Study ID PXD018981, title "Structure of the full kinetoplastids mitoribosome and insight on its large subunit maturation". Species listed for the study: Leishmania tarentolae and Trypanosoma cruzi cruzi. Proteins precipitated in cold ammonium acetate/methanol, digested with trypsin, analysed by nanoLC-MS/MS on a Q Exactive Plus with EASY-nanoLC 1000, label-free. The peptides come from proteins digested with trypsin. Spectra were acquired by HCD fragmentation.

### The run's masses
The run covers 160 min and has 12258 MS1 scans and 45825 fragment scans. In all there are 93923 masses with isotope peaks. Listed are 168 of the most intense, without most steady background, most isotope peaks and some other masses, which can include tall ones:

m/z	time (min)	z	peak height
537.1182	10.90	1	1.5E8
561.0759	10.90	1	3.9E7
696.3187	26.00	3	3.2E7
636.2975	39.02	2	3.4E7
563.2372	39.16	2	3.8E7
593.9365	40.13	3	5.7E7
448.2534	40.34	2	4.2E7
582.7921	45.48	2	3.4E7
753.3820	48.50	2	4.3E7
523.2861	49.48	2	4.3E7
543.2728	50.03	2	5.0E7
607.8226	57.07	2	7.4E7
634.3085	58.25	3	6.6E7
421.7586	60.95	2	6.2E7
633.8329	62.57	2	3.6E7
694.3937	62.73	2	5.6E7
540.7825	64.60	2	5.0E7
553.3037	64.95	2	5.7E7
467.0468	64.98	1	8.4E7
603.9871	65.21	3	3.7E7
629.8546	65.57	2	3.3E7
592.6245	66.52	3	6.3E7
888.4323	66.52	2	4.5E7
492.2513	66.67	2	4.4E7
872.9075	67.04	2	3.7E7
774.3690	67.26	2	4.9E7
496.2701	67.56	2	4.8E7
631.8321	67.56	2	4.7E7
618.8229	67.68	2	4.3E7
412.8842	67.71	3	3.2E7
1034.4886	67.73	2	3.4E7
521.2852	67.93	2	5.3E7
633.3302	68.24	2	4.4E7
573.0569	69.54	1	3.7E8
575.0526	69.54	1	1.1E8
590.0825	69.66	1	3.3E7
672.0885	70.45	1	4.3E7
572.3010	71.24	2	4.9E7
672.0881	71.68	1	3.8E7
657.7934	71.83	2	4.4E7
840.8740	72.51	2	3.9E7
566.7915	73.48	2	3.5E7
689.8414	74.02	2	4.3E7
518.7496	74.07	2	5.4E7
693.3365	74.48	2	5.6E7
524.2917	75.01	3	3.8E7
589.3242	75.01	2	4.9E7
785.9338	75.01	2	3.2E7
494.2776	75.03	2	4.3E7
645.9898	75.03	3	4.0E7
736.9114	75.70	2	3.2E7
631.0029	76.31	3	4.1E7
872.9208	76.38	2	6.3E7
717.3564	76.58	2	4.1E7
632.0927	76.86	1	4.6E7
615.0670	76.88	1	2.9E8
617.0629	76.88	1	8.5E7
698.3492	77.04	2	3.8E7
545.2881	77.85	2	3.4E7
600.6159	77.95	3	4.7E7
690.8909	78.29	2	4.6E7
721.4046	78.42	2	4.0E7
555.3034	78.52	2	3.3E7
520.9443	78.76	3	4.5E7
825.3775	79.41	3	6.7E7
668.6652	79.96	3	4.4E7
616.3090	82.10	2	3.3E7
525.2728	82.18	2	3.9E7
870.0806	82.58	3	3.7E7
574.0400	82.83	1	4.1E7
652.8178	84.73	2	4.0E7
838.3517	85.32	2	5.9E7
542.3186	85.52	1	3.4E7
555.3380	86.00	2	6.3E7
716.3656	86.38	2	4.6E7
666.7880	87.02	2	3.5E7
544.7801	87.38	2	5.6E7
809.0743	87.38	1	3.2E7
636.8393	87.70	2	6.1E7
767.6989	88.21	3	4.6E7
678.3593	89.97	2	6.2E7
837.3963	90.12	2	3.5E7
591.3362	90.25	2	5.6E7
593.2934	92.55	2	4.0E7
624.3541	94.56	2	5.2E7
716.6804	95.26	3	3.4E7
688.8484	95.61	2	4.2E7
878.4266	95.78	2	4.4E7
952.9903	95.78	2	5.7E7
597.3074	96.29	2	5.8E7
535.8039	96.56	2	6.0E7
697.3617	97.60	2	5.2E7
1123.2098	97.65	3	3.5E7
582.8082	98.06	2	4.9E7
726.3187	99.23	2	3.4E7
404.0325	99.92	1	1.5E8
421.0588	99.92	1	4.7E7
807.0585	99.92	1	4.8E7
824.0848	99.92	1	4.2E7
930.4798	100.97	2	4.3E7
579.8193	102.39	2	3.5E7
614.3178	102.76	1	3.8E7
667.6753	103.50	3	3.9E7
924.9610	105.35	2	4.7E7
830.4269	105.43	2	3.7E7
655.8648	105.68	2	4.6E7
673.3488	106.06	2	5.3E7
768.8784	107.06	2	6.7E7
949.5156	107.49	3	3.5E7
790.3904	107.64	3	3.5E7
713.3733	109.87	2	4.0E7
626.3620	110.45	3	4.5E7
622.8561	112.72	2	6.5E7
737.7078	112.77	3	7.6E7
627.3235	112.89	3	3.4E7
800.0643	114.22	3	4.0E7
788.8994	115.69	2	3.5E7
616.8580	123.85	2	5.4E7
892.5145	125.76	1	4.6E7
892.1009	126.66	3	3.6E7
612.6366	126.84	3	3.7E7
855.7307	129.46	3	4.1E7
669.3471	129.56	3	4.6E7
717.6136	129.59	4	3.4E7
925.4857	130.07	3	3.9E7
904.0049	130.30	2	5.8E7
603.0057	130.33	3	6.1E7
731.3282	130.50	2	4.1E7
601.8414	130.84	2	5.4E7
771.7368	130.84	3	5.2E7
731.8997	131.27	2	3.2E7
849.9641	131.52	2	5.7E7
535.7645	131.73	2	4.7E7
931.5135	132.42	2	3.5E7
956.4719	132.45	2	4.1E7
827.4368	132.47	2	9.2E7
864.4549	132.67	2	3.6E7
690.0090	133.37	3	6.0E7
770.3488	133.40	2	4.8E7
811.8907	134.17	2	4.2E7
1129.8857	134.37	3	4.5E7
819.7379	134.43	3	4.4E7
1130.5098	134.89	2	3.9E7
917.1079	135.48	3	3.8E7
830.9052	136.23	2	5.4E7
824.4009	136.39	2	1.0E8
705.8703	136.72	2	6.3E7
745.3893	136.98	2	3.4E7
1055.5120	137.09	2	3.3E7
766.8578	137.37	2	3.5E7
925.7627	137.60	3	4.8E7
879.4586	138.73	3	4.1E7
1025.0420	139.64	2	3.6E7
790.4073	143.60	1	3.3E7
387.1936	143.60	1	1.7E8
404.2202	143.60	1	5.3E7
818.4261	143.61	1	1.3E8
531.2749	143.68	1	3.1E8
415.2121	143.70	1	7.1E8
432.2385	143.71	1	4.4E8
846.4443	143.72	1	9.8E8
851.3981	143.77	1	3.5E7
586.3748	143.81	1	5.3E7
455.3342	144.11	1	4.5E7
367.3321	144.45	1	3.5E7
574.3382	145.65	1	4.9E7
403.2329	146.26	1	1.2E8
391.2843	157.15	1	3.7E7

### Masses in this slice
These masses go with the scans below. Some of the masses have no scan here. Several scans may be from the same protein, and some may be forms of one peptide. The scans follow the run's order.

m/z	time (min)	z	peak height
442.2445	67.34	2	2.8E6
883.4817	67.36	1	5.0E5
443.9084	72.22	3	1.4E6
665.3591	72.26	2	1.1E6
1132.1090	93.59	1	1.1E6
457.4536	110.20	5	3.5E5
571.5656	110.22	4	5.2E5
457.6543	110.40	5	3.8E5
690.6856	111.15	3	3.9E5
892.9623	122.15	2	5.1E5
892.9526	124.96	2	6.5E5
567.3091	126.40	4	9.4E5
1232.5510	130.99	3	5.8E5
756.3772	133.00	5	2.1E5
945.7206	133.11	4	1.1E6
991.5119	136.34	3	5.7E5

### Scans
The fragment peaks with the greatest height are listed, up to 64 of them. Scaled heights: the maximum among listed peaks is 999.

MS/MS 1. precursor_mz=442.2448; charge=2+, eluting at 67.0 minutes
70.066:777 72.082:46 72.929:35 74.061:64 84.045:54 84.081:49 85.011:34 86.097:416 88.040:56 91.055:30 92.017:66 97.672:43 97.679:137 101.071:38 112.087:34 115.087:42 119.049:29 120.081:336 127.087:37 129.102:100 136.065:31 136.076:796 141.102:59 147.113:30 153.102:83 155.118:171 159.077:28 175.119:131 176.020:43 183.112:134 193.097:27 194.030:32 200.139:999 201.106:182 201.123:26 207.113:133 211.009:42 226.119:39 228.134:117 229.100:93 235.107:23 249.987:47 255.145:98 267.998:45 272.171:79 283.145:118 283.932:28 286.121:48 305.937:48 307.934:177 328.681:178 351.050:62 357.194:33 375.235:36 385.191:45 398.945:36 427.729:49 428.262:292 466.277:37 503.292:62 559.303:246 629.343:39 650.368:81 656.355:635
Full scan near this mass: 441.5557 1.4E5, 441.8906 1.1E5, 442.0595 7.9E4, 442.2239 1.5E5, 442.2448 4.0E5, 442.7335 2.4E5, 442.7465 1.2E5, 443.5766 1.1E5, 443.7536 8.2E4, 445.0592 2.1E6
Explained peaks: 70.066 [imm P] | 72.082 [imm V] | 86.097 [imm L/I] | 112.087 [imm R-NH3] | 175.119 [y1+] | 200.139 [a2+] | 201.106 [int. PM-CO] | 228.134 [b2+] | 229.100 [int. PM] | 255.145 [y2-NH3+] | 272.171 [y2+] | 286.121 [int. PMG] | 328.681 [y6++] | 385.191 [int. PMGV] | 428.262 [y4+] | 559.303 [y5+] | 656.355 [y6+]
Call: NIPMGVPR
Assignment confidence: confident

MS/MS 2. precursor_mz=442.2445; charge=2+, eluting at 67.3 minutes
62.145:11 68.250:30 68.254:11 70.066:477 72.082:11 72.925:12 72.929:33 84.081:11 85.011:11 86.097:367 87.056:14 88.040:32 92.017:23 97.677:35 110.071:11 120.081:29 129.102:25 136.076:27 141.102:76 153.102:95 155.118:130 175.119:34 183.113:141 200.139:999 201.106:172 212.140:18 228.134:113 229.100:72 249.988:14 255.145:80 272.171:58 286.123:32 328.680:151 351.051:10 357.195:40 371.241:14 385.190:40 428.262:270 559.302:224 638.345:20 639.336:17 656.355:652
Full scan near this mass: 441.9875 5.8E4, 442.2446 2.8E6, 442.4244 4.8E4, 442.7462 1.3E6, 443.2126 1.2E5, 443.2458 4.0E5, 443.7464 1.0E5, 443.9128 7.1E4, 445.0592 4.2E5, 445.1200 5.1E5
The same precursor as scan 1 and at about the same time. Shared peaks include scan 1's b2+, y1+, y2+, y4+, y5+, y6+ and y6++.
Explained peaks: 70.066 [imm P] | 72.082 [imm V] | 86.097 [imm L/I] | 87.056 [a1+] | 175.119 [y1+] | 200.139 [a2+] | 201.106 [int. PM-CO] | 228.134 [b2+] | 229.100 [int. PM] | 255.145 [y2-NH3+] | 272.171 [y2+] | 286.123 [int. PMG] | 328.680 [y6++] | 371.241 [y3+] | 385.190 [int. PMGV] | 428.262 [y4+] | 559.302 [y5+] | 656.355 [y6+]
Call: NIPMGVPR
Assignment confidence: confident

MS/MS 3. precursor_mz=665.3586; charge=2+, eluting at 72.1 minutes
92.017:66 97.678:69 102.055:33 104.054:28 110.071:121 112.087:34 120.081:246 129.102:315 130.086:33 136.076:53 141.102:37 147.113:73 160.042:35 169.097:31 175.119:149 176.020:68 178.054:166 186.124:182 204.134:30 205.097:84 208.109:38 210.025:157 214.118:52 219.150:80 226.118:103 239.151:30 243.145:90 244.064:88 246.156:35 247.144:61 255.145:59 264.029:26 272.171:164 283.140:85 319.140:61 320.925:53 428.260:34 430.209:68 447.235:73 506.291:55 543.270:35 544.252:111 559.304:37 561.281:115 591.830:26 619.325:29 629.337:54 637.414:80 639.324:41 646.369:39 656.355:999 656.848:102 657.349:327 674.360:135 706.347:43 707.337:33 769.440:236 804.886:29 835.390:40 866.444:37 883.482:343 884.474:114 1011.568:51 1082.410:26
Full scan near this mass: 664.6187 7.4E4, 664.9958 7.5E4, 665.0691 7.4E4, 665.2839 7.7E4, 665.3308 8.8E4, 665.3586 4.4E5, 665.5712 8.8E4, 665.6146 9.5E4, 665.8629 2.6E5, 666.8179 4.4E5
Against scan 1, the neutral mass is about 446.23 Da heavier. Recurring here: that scan's y1+, y2+, y4+, y5+ and y6+. Shifted by that mass: that scan's b2+ to 674.360 (b6+ here).
Explained peaks: 104.054 [imm M] | 112.087 [imm R-NH3] | 120.081 [imm F] | 175.119 [y1+] | 205.097 [b2+] | 243.145 [int. NK] | 255.145 [y2-NH3+] | 272.171 [y2+] | 319.140 [b3+] | 428.260 [y4+] | 430.209 [b4-NH3+] | 447.235 [b4+] | 506.291 [y9++] | 543.270 [b5-H2O+] | 544.252 [b5-NH3+] | 559.304 [y5+] | 561.281 [b5+] | 591.830 [y11++] | 639.324 [y6-NH3+] | 646.369 [a6+] | 656.355 [y6+] | 656.848 [parent-NH3++] | 674.360 [b6+] | 769.440 [y7+] | 866.444 [y8-NH3+] | 883.482 [y8+] | 1011.568 [y9+]
Call: FGNKNIPMGVPR
Assignment confidence: confident

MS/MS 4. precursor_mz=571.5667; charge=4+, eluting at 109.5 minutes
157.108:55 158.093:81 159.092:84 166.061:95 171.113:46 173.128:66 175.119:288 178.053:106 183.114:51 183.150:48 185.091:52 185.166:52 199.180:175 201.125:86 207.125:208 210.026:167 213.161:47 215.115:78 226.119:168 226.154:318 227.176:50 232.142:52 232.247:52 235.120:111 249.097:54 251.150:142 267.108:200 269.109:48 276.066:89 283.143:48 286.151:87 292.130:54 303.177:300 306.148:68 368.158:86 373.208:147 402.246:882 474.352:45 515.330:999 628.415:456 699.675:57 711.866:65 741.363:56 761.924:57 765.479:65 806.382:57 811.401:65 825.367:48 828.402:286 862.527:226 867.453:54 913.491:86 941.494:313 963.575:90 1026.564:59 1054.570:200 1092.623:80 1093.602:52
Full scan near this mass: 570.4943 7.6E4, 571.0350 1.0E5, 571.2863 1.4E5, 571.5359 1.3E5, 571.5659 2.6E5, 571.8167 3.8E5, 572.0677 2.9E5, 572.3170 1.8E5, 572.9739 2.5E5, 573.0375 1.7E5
Explained peaks: 157.108 [y1-H2O+] | 158.093 [y1-NH3+] | 171.113 [int. VA] | 173.128 [int. IS-CO] | 175.119 [y1+] | 183.114 [int. IS-H2O] | 185.166 [int. LV-CO] | 199.180 [int. IL-CO] | 201.125 [int. IS] | 207.125 [int. PH-CO] | 213.161 [int. LV] | 215.115 [y2-NH3+] | 227.176 [int. IL] | 232.142 [y2+] | 235.120 [int. PH] | 249.097 [int. HE-H2O] | 251.150 [int. LH] | 267.108 [int. HE] | 276.066 [b2+] | 286.151 [y3-NH3+] | 303.177 [y3+] | 368.158 [int. HET] | 402.246 [y4+] | 515.330 [y5+] | 628.415 [y6+] | 741.363 [b6+] | 765.479 [y7+] | 828.402 [b7+] | 862.527 [y8+] | 913.491 [a8+] | 941.494 [b8+] | 963.575 [y9+] | 1026.564 [b18++] | 1054.570 [b9+] | 1092.623 [y10+]
Call: C(cam)DVRPISILHETPHLLVAGR
Assignment confidence: confident

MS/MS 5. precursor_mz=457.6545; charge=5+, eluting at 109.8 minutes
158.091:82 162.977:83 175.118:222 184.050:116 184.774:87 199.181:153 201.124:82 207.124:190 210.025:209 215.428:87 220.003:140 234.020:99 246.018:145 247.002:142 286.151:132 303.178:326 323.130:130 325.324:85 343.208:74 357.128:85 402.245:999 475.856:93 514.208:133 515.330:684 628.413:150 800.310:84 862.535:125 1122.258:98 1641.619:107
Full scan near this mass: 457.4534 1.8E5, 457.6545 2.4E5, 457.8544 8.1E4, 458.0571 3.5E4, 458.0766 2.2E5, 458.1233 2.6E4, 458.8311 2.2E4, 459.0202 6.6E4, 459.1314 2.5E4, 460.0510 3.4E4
Explained peaks: 158.091 [y1-NH3+] | 175.118 [y1+] | 201.124 [int. IS] | 286.151 [y3-NH3+] | 303.178 [y3+] | 357.128 [b3-H2O+] | 402.245 [y4+] | 514.208 [b4-NH3+] | 515.330 [y5+] | 628.413 [y6+] | 862.535 [y8+]
Call: C(cam)DVRPISILHETPHLLVAGR as its M+1 isotope
Assignment confidence: fairly confident

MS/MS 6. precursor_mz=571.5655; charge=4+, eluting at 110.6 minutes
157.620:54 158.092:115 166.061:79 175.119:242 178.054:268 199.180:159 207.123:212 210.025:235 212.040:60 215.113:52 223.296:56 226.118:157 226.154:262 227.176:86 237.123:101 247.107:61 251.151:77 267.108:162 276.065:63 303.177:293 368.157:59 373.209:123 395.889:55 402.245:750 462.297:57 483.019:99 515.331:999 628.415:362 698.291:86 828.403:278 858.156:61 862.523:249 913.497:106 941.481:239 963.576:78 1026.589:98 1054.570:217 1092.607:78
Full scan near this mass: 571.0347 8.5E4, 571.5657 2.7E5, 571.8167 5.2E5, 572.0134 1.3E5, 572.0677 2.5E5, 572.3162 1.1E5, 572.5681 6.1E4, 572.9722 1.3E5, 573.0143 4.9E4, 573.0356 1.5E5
The same precursor as scan 4. The peaks in common include that scan's y1+, y3+, y4+, y5+, y6+, y8+, y9+ and y10+.
Explained peaks: 158.092 [y1-NH3+] | 175.119 [y1+] | 199.180 [int. IL-CO] | 215.113 [y2-NH3+] | 227.176 [int. IL] | 251.151 [int. LH] | 267.108 [int. HE] | 276.065 [b2+] | 303.177 [y3+] | 368.157 [int. HET] | 402.245 [y4+] | 515.331 [y5+] | 628.415 [y6+] | 828.403 [b7+] | 862.523 [y8+] | 913.497 [a8+] | 941.481 [b8+] | 963.576 [y9+] | 1054.570 [b9+] | 1092.607 [y10+]
Call: C(cam)DVRPISILHETPHLLVAGR
Assignment confidence: confident

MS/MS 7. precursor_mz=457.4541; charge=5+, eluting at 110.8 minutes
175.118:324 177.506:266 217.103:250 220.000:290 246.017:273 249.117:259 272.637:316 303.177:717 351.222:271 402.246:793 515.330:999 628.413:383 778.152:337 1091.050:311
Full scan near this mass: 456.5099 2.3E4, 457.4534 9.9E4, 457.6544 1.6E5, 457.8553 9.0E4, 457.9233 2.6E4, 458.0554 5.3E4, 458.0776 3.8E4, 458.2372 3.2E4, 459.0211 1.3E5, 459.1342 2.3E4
Same neutral mass as scan 6, at another charge and at about the same time. Shared peaks include scan 6's y1+, y3+, y4+, y5+ and y6+.
Explained peaks: 175.118 [y1+] | 303.177 [y3+] | 402.246 [y4+] | 515.330 [y5+] | 628.413 [y6+]
Call: C(cam)DVRPISILHETPHLLVAGR
Assignment confidence: fairly confident

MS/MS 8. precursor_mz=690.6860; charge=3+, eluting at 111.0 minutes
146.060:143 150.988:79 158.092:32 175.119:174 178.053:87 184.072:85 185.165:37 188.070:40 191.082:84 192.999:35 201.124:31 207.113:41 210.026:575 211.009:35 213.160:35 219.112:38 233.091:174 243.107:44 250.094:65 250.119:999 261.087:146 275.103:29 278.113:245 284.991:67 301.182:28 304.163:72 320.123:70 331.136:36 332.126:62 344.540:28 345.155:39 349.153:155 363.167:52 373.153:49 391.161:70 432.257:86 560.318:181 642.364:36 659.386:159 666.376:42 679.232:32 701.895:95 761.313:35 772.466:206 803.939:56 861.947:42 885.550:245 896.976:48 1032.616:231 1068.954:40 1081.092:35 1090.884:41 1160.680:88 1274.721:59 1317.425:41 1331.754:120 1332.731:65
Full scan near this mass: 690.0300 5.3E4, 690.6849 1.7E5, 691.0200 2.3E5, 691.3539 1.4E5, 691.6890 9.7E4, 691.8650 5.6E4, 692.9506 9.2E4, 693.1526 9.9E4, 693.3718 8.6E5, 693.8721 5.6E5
Explained peaks: 158.092 [y1-NH3+] | 175.119 [y1+] | 185.165 [int. LV-CO] | 213.160 [int. LV] | 219.112 [int. FA] | 243.107 [int. NQ] | 250.119 [a2+] | 261.087 [b2-NH3+] | 278.113 [b2+] | 304.163 [y2+] | 320.123 [int. N(deam)GF] | 331.136 [b3-H2O+] | 332.126 [b3-NH3+] | 349.153 [b3+] | 391.161 [int. AN(deam)GF] | 432.257 [y3+] | 560.318 [y4+] | 642.364 [y5-NH3+] | 659.386 [y5+] | 666.376 [y11++] | 701.895 [y12++] | 772.466 [y6+] | 803.939 [y14++] | 885.550 [y7+] | 896.976 [y16++] | 1032.616 [y8+] | 1160.680 [y9+] | 1274.721 [y10+] | 1331.754 [y11+]
Call: NYAN(deam)GFAGNQFLLVQKER
Assignment confidence: fairly confident

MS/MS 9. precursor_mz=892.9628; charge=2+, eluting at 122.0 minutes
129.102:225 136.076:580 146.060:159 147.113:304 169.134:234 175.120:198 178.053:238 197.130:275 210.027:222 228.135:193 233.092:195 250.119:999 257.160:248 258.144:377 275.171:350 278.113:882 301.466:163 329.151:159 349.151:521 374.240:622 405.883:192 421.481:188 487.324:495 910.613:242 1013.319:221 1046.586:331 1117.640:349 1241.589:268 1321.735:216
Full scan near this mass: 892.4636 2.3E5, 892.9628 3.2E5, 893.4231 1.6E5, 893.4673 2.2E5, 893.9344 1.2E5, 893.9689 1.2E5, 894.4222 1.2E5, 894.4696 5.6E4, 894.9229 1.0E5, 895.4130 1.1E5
Explained peaks: 129.102 [y1-H2O+] | 136.076 [imm Y] | 147.113 [y1+] | 228.135 [int. VQ] | 250.119 [a2+] | 257.160 [y2-H2O+] | 258.144 [y2-NH3+] | 275.171 [y2+] | 278.113 [b2+] | 349.151 [b3+] | 374.240 [y3+] | 487.324 [y4+] | 1117.640 [y10+] | 1321.735 [y12+]
Call: NYANGFAGNQFLLVQK as its M+1 isotope
Assignment confidence: confident

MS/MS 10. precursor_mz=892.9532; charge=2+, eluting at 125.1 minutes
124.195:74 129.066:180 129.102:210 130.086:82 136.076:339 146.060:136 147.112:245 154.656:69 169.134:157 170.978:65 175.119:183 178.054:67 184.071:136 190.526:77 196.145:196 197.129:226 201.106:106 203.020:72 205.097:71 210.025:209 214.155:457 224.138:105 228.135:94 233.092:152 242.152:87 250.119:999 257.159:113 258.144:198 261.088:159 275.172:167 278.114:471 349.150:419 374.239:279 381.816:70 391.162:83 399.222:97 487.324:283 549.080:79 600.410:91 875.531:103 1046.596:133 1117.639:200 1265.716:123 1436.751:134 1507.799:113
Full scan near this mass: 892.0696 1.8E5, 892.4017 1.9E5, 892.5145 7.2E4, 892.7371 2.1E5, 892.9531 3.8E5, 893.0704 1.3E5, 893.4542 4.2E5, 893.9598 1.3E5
Relative to scan 8, the neutral mass is about 285.14 Da lighter. Shared peaks include scan 8's b2+ and b3+. Shifted by that mass: scan 8's y3+ to 147.112 (y1+ here), y4+ to 275.172 (y2+ here), y5+ to 374.239 (y3+ here), y6+ to 487.324 (y4+ here), y7+ to 600.410 (y5+ here).
Explained peaks: 129.066 [int. AG] | 129.102 [y1-H2O+] | 130.086 [y1-NH3+] | 136.076 [imm Y] | 147.112 [y1+] | 205.097 [int. GF] | 228.135 [int. VQ] | 250.119 [a2+] | 257.159 [y2-H2O+] | 258.144 [y2-NH3+] | 261.088 [b2-NH3+] | 275.172 [y2+] | 278.114 [b2+] | 349.150 [b3+] | 374.239 [y3+] | 391.162 [int. AN(deam)GF] | 487.324 [y4+] | 600.410 [y5+] | 875.531 [y7+] | 1046.596 [y9+] | 1117.639 [y10+] | 1436.751 [y13+] | 1507.799 [y14+]
Call: NYAN(deam)GFAGNQFLLVQK
Assignment confidence: fairly confident

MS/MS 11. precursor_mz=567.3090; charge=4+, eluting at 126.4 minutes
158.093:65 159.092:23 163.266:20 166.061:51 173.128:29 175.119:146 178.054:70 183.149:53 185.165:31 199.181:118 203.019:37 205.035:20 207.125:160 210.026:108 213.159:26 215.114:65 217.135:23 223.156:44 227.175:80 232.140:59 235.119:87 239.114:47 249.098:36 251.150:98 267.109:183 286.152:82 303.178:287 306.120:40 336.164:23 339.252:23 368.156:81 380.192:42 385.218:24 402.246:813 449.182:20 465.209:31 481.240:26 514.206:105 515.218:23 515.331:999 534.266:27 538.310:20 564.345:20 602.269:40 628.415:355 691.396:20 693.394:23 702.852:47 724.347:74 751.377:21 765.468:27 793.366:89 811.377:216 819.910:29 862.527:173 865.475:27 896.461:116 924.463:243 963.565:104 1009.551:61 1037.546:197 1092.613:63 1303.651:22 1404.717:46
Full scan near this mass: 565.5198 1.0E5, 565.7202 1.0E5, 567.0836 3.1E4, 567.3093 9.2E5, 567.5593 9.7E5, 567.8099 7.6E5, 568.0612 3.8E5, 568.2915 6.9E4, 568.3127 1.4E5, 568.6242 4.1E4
Compared with scan 6, the neutral mass is about 17.03 Da lighter. Recurring here: scan 6's y1+, y3+, y4+, y5+, y6+, y8+, y9+ and y10+. Shifted by that mass: that scan's b7+ to 811.377, b8+ to 924.463, b9+ to 1037.546.
Explained peaks: 158.093 [y1-NH3+] | 175.119 [y1+] | 185.165 [int. LV-CO] | 199.181 [int. IL-CO] | 207.125 [int. PH-CO] | 213.159 [int. LV] | 215.114 [y2-NH3+] | 223.156 [int. LH-CO] | 227.175 [int. IL] | 232.140 [y2+] | 235.119 [int. PH] | 239.114 [int. HE-CO] | 249.098 [b4-NH3++] | 251.150 [int. LH] | 267.109 [int. HE] | 286.152 [y3-NH3+] | 303.178 [y3+] | 336.164 [int. TPH] | 368.156 [int. HET] | 380.192 [int. LHE] | 385.218 [y4-NH3+] | 402.246 [y4+] | 465.209 [int. HETP] | 481.240 [int. LHET] | 514.206 [b4+] | 515.331 [y5+] | 628.415 [y6+] | 702.852 [b12++] | 724.347 [b6+] | 751.377 [b13++] | 765.468 [y7+] | 793.366 [b7-H2O+] | 811.377 [b7+] | 819.910 [b14++] | 862.527 [y8+] | 896.461 [a8+] | 924.463 [b8+] | 963.565 [y9+] | 1009.551 [a9+] | 1037.546 [b9+] | 1092.613 [y10+] | 1303.651 [b11+]
Call: C(pyrocam)DVRPISILHETPHLLVAGR
Assignment confidence: leaning

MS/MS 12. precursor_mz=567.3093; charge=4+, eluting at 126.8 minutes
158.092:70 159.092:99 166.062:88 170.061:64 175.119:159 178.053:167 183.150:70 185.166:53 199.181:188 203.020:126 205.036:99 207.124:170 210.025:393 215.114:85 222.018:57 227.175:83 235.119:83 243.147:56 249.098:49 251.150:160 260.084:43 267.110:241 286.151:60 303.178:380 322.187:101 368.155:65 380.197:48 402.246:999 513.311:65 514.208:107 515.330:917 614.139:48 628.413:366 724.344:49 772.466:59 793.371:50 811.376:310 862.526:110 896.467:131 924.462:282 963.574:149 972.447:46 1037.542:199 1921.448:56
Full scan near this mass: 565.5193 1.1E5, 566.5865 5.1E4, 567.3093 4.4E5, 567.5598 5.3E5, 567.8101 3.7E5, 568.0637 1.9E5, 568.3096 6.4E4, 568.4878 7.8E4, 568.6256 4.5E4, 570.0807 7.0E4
Compared with scan 6, the neutral mass is about 17.02 Da lighter. Recurring here: scan 6's y1+, y3+, y4+, y5+, y6+, y8+ and y9+. Moved by the same mass: scan 6's b7+ to 811.376, b8+ to 924.462, b9+ to 1037.542.
Explained peaks: 158.092 [y1-NH3+] | 175.119 [y1+] | 199.181 [int. IL-CO] | 207.124 [int. PH-CO] | 215.114 [y2-NH3+] | 227.175 [int. IL] | 235.119 [int. PH] | 249.098 [b4-NH3++] | 251.150 [int. LH] | 267.110 [int. HE] | 286.151 [y3-NH3+] | 303.178 [y3+] | 368.155 [int. HET] | 402.246 [y4+] | 514.208 [b4+] | 515.330 [y5+] | 628.413 [y6+] | 724.344 [b6+] | 793.371 [b7-H2O+] | 811.376 [b7+] | 862.526 [y8+] | 896.467 [a8+] | 924.462 [b8+] | 963.574 [y9+] | 1037.542 [b9+]
Call: C(pyrocam)DVRPISILHETPHLLVAGR
Assignment confidence: leaning

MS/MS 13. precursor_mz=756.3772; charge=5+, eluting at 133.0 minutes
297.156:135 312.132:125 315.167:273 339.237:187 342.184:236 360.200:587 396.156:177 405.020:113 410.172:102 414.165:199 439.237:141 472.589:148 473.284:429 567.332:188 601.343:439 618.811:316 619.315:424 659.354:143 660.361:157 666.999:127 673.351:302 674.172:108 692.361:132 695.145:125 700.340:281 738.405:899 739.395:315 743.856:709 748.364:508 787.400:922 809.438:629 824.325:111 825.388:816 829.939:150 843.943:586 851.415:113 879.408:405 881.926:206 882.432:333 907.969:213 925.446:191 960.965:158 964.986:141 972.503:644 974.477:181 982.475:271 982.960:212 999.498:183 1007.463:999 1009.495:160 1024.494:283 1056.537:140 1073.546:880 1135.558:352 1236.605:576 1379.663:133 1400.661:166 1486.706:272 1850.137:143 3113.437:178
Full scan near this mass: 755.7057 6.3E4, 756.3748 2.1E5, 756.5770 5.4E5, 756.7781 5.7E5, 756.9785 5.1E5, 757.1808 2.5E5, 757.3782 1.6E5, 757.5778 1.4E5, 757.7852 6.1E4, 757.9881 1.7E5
Explained peaks: 297.156 [int. NSL-H2O] | 315.167 [int. NSL] | 339.237 [int. KPL] | 342.184 [int. LPM] | 360.200 [y3+] | 396.156 [int. YSY-H2O] | 414.165 [int. YSY] | 439.237 [int. PLPM] | 473.284 [y4+] | 601.343 [y5+] | 618.811 [y10++] | 619.315 [b5+] | 673.351 [b11++] | 700.340 [y11++] | 738.405 [y6+] | 743.856 [y12++] | 748.364 [b6+] | 787.400 [b13++] | 809.438 [y7+] | 825.388 [y13++] | 843.943 [b14++] | 879.408 [b7+] | 881.926 [y14++] | 882.432 [y14++ M+1] | 907.969 [b15++] | 925.446 [y15++] | 964.986 [b16++] | 972.503 [y8+] | 982.475 [y16++] | 999.498 [b17-H2O++] | 1007.463 [b8+] | 1056.537 [y9-NH3+] | 1073.546 [y9+] | 1135.558 [b9+] | 1236.605 [y10+] | 1486.706 [y12+]
Call: YGRIEEMQKPLPMLQNSLYSYYTYAHQIGQR
Assignment confidence: confident

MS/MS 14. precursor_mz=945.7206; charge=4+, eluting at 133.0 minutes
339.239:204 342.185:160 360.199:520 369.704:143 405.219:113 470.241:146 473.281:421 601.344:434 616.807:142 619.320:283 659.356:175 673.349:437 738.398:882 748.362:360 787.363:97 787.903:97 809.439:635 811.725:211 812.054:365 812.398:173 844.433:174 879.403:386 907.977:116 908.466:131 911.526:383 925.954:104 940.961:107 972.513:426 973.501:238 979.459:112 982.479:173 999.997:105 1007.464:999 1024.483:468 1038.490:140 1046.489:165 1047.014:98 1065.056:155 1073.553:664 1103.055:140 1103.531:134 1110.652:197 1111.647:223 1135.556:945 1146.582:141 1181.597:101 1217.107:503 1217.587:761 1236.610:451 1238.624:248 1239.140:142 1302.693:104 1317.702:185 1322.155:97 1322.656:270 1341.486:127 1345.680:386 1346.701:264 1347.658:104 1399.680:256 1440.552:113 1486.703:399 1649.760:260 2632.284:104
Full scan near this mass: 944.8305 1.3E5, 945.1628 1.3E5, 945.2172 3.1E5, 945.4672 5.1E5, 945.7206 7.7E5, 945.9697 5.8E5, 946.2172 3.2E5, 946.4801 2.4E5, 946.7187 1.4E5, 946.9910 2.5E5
Explained peaks: 339.239 [int. KPL] | 342.185 [int. LPM] | 360.199 [y3+] | 369.704 [y6++] | 405.219 [y7++] | 470.241 [int. PMLQ] | 473.281 [y4+] | 601.344 [y5+] | 616.807 [b10++] | 619.320 [b5+] | 673.349 [b11++] | 738.398 [y6+] | 748.362 [b6+] | 809.439 [y7+] | 811.725 [y20+++] | 812.054 [y20+++ M+1] | 879.403 [b7+] | 907.977 [b15++] | 940.961 [parent-NH3++++] | 972.513 [y8+] | 982.479 [y16++] | 999.997 [b17-NH3++] | 1007.464 [b8+] | 1046.489 [y17++] | 1065.056 [b18++] | 1073.553 [y9+] | 1103.055 [y18++] | 1135.556 [b9+] | 1146.582 [b19++] | 1181.597 [b20-NH3++] | 1217.107 [y20++] | 1236.610 [y10+] | 1317.702 [a11+] | 1322.155 [y22++] | 1322.656 [y22++ M+1] | 1345.680 [b11+] | 1399.680 [y11+] | 1486.703 [y12+] | 1649.760 [y13+]
Call: YGRIEEMQKPLPMLQNSLYSYYTYAHQIGQR as its M+2 isotope
Assignment confidence: confident

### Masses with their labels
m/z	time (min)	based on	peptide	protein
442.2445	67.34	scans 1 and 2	NIPMGVPR	Metallo-beta-lactamase family protein-like protein (A0A640KI35)
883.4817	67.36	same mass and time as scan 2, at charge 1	NIPMGVPR	Metallo-beta-lactamase family protein-like protein (A0A640KI35)
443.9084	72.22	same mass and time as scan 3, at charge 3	FGNKNIPMGVPR	Metallo-beta-lactamase family protein-like protein (A0A640KI35)
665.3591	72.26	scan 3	FGNKNIPMGVPR	Metallo-beta-lactamase family protein-like protein (A0A640KI35)
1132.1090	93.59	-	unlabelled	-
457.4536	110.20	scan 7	C(cam)DVRPISILHETPHLLVAGR	Metallo-beta-lactamase family protein-like protein (A0A640KI35)
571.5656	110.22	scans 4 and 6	C(cam)DVRPISILHETPHLLVAGR	Metallo-beta-lactamase family protein-like protein (A0A640KI35)
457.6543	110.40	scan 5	C(cam)DVRPISILHETPHLLVAGR as its M+1 isotope	Metallo-beta-lactamase family protein-like protein (A0A640KI35)
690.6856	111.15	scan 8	NYAN(deam)GFAGNQFLLVQKER	Metallo-beta-lactamase family protein-like protein (A0A640KI35)
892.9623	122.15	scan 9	NYANGFAGNQFLLVQK as its M+1 isotope	Metallo-beta-lactamase family protein-like protein (A0A640KI35)
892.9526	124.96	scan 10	NYAN(deam)GFAGNQFLLVQK	Metallo-beta-lactamase family protein-like protein (A0A640KI35)
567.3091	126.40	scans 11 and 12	C(pyrocam)DVRPISILHETPHLLVAGR (uncertain)	Metallo-beta-lactamase family protein-like protein (A0A640KI35), if the peptide is right
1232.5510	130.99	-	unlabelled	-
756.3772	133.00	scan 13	YGRIEEMQKPLPMLQNSLYSYYTYAHQIGQR	Metallo-beta-lactamase family protein-like protein (A0A640KI35)
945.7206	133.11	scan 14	YGRIEEMQKPLPMLQNSLYSYYTYAHQIGQR as its M+2 isotope	Metallo-beta-lactamase family protein-like protein (A0A640KI35)
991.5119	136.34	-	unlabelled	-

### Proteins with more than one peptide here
- Scans 1, 2, 3, 4, 5, 6, 7, 8, 9, 10, 13 and 14: 6 peptides of Metallo-beta-lactamase family protein-like protein (LtaPh_2308000, A0A640KI35). These scans cover residues 47-58, 62-99 and 179-209 of its 379 residues. Scans 11 and 12 may belong here too.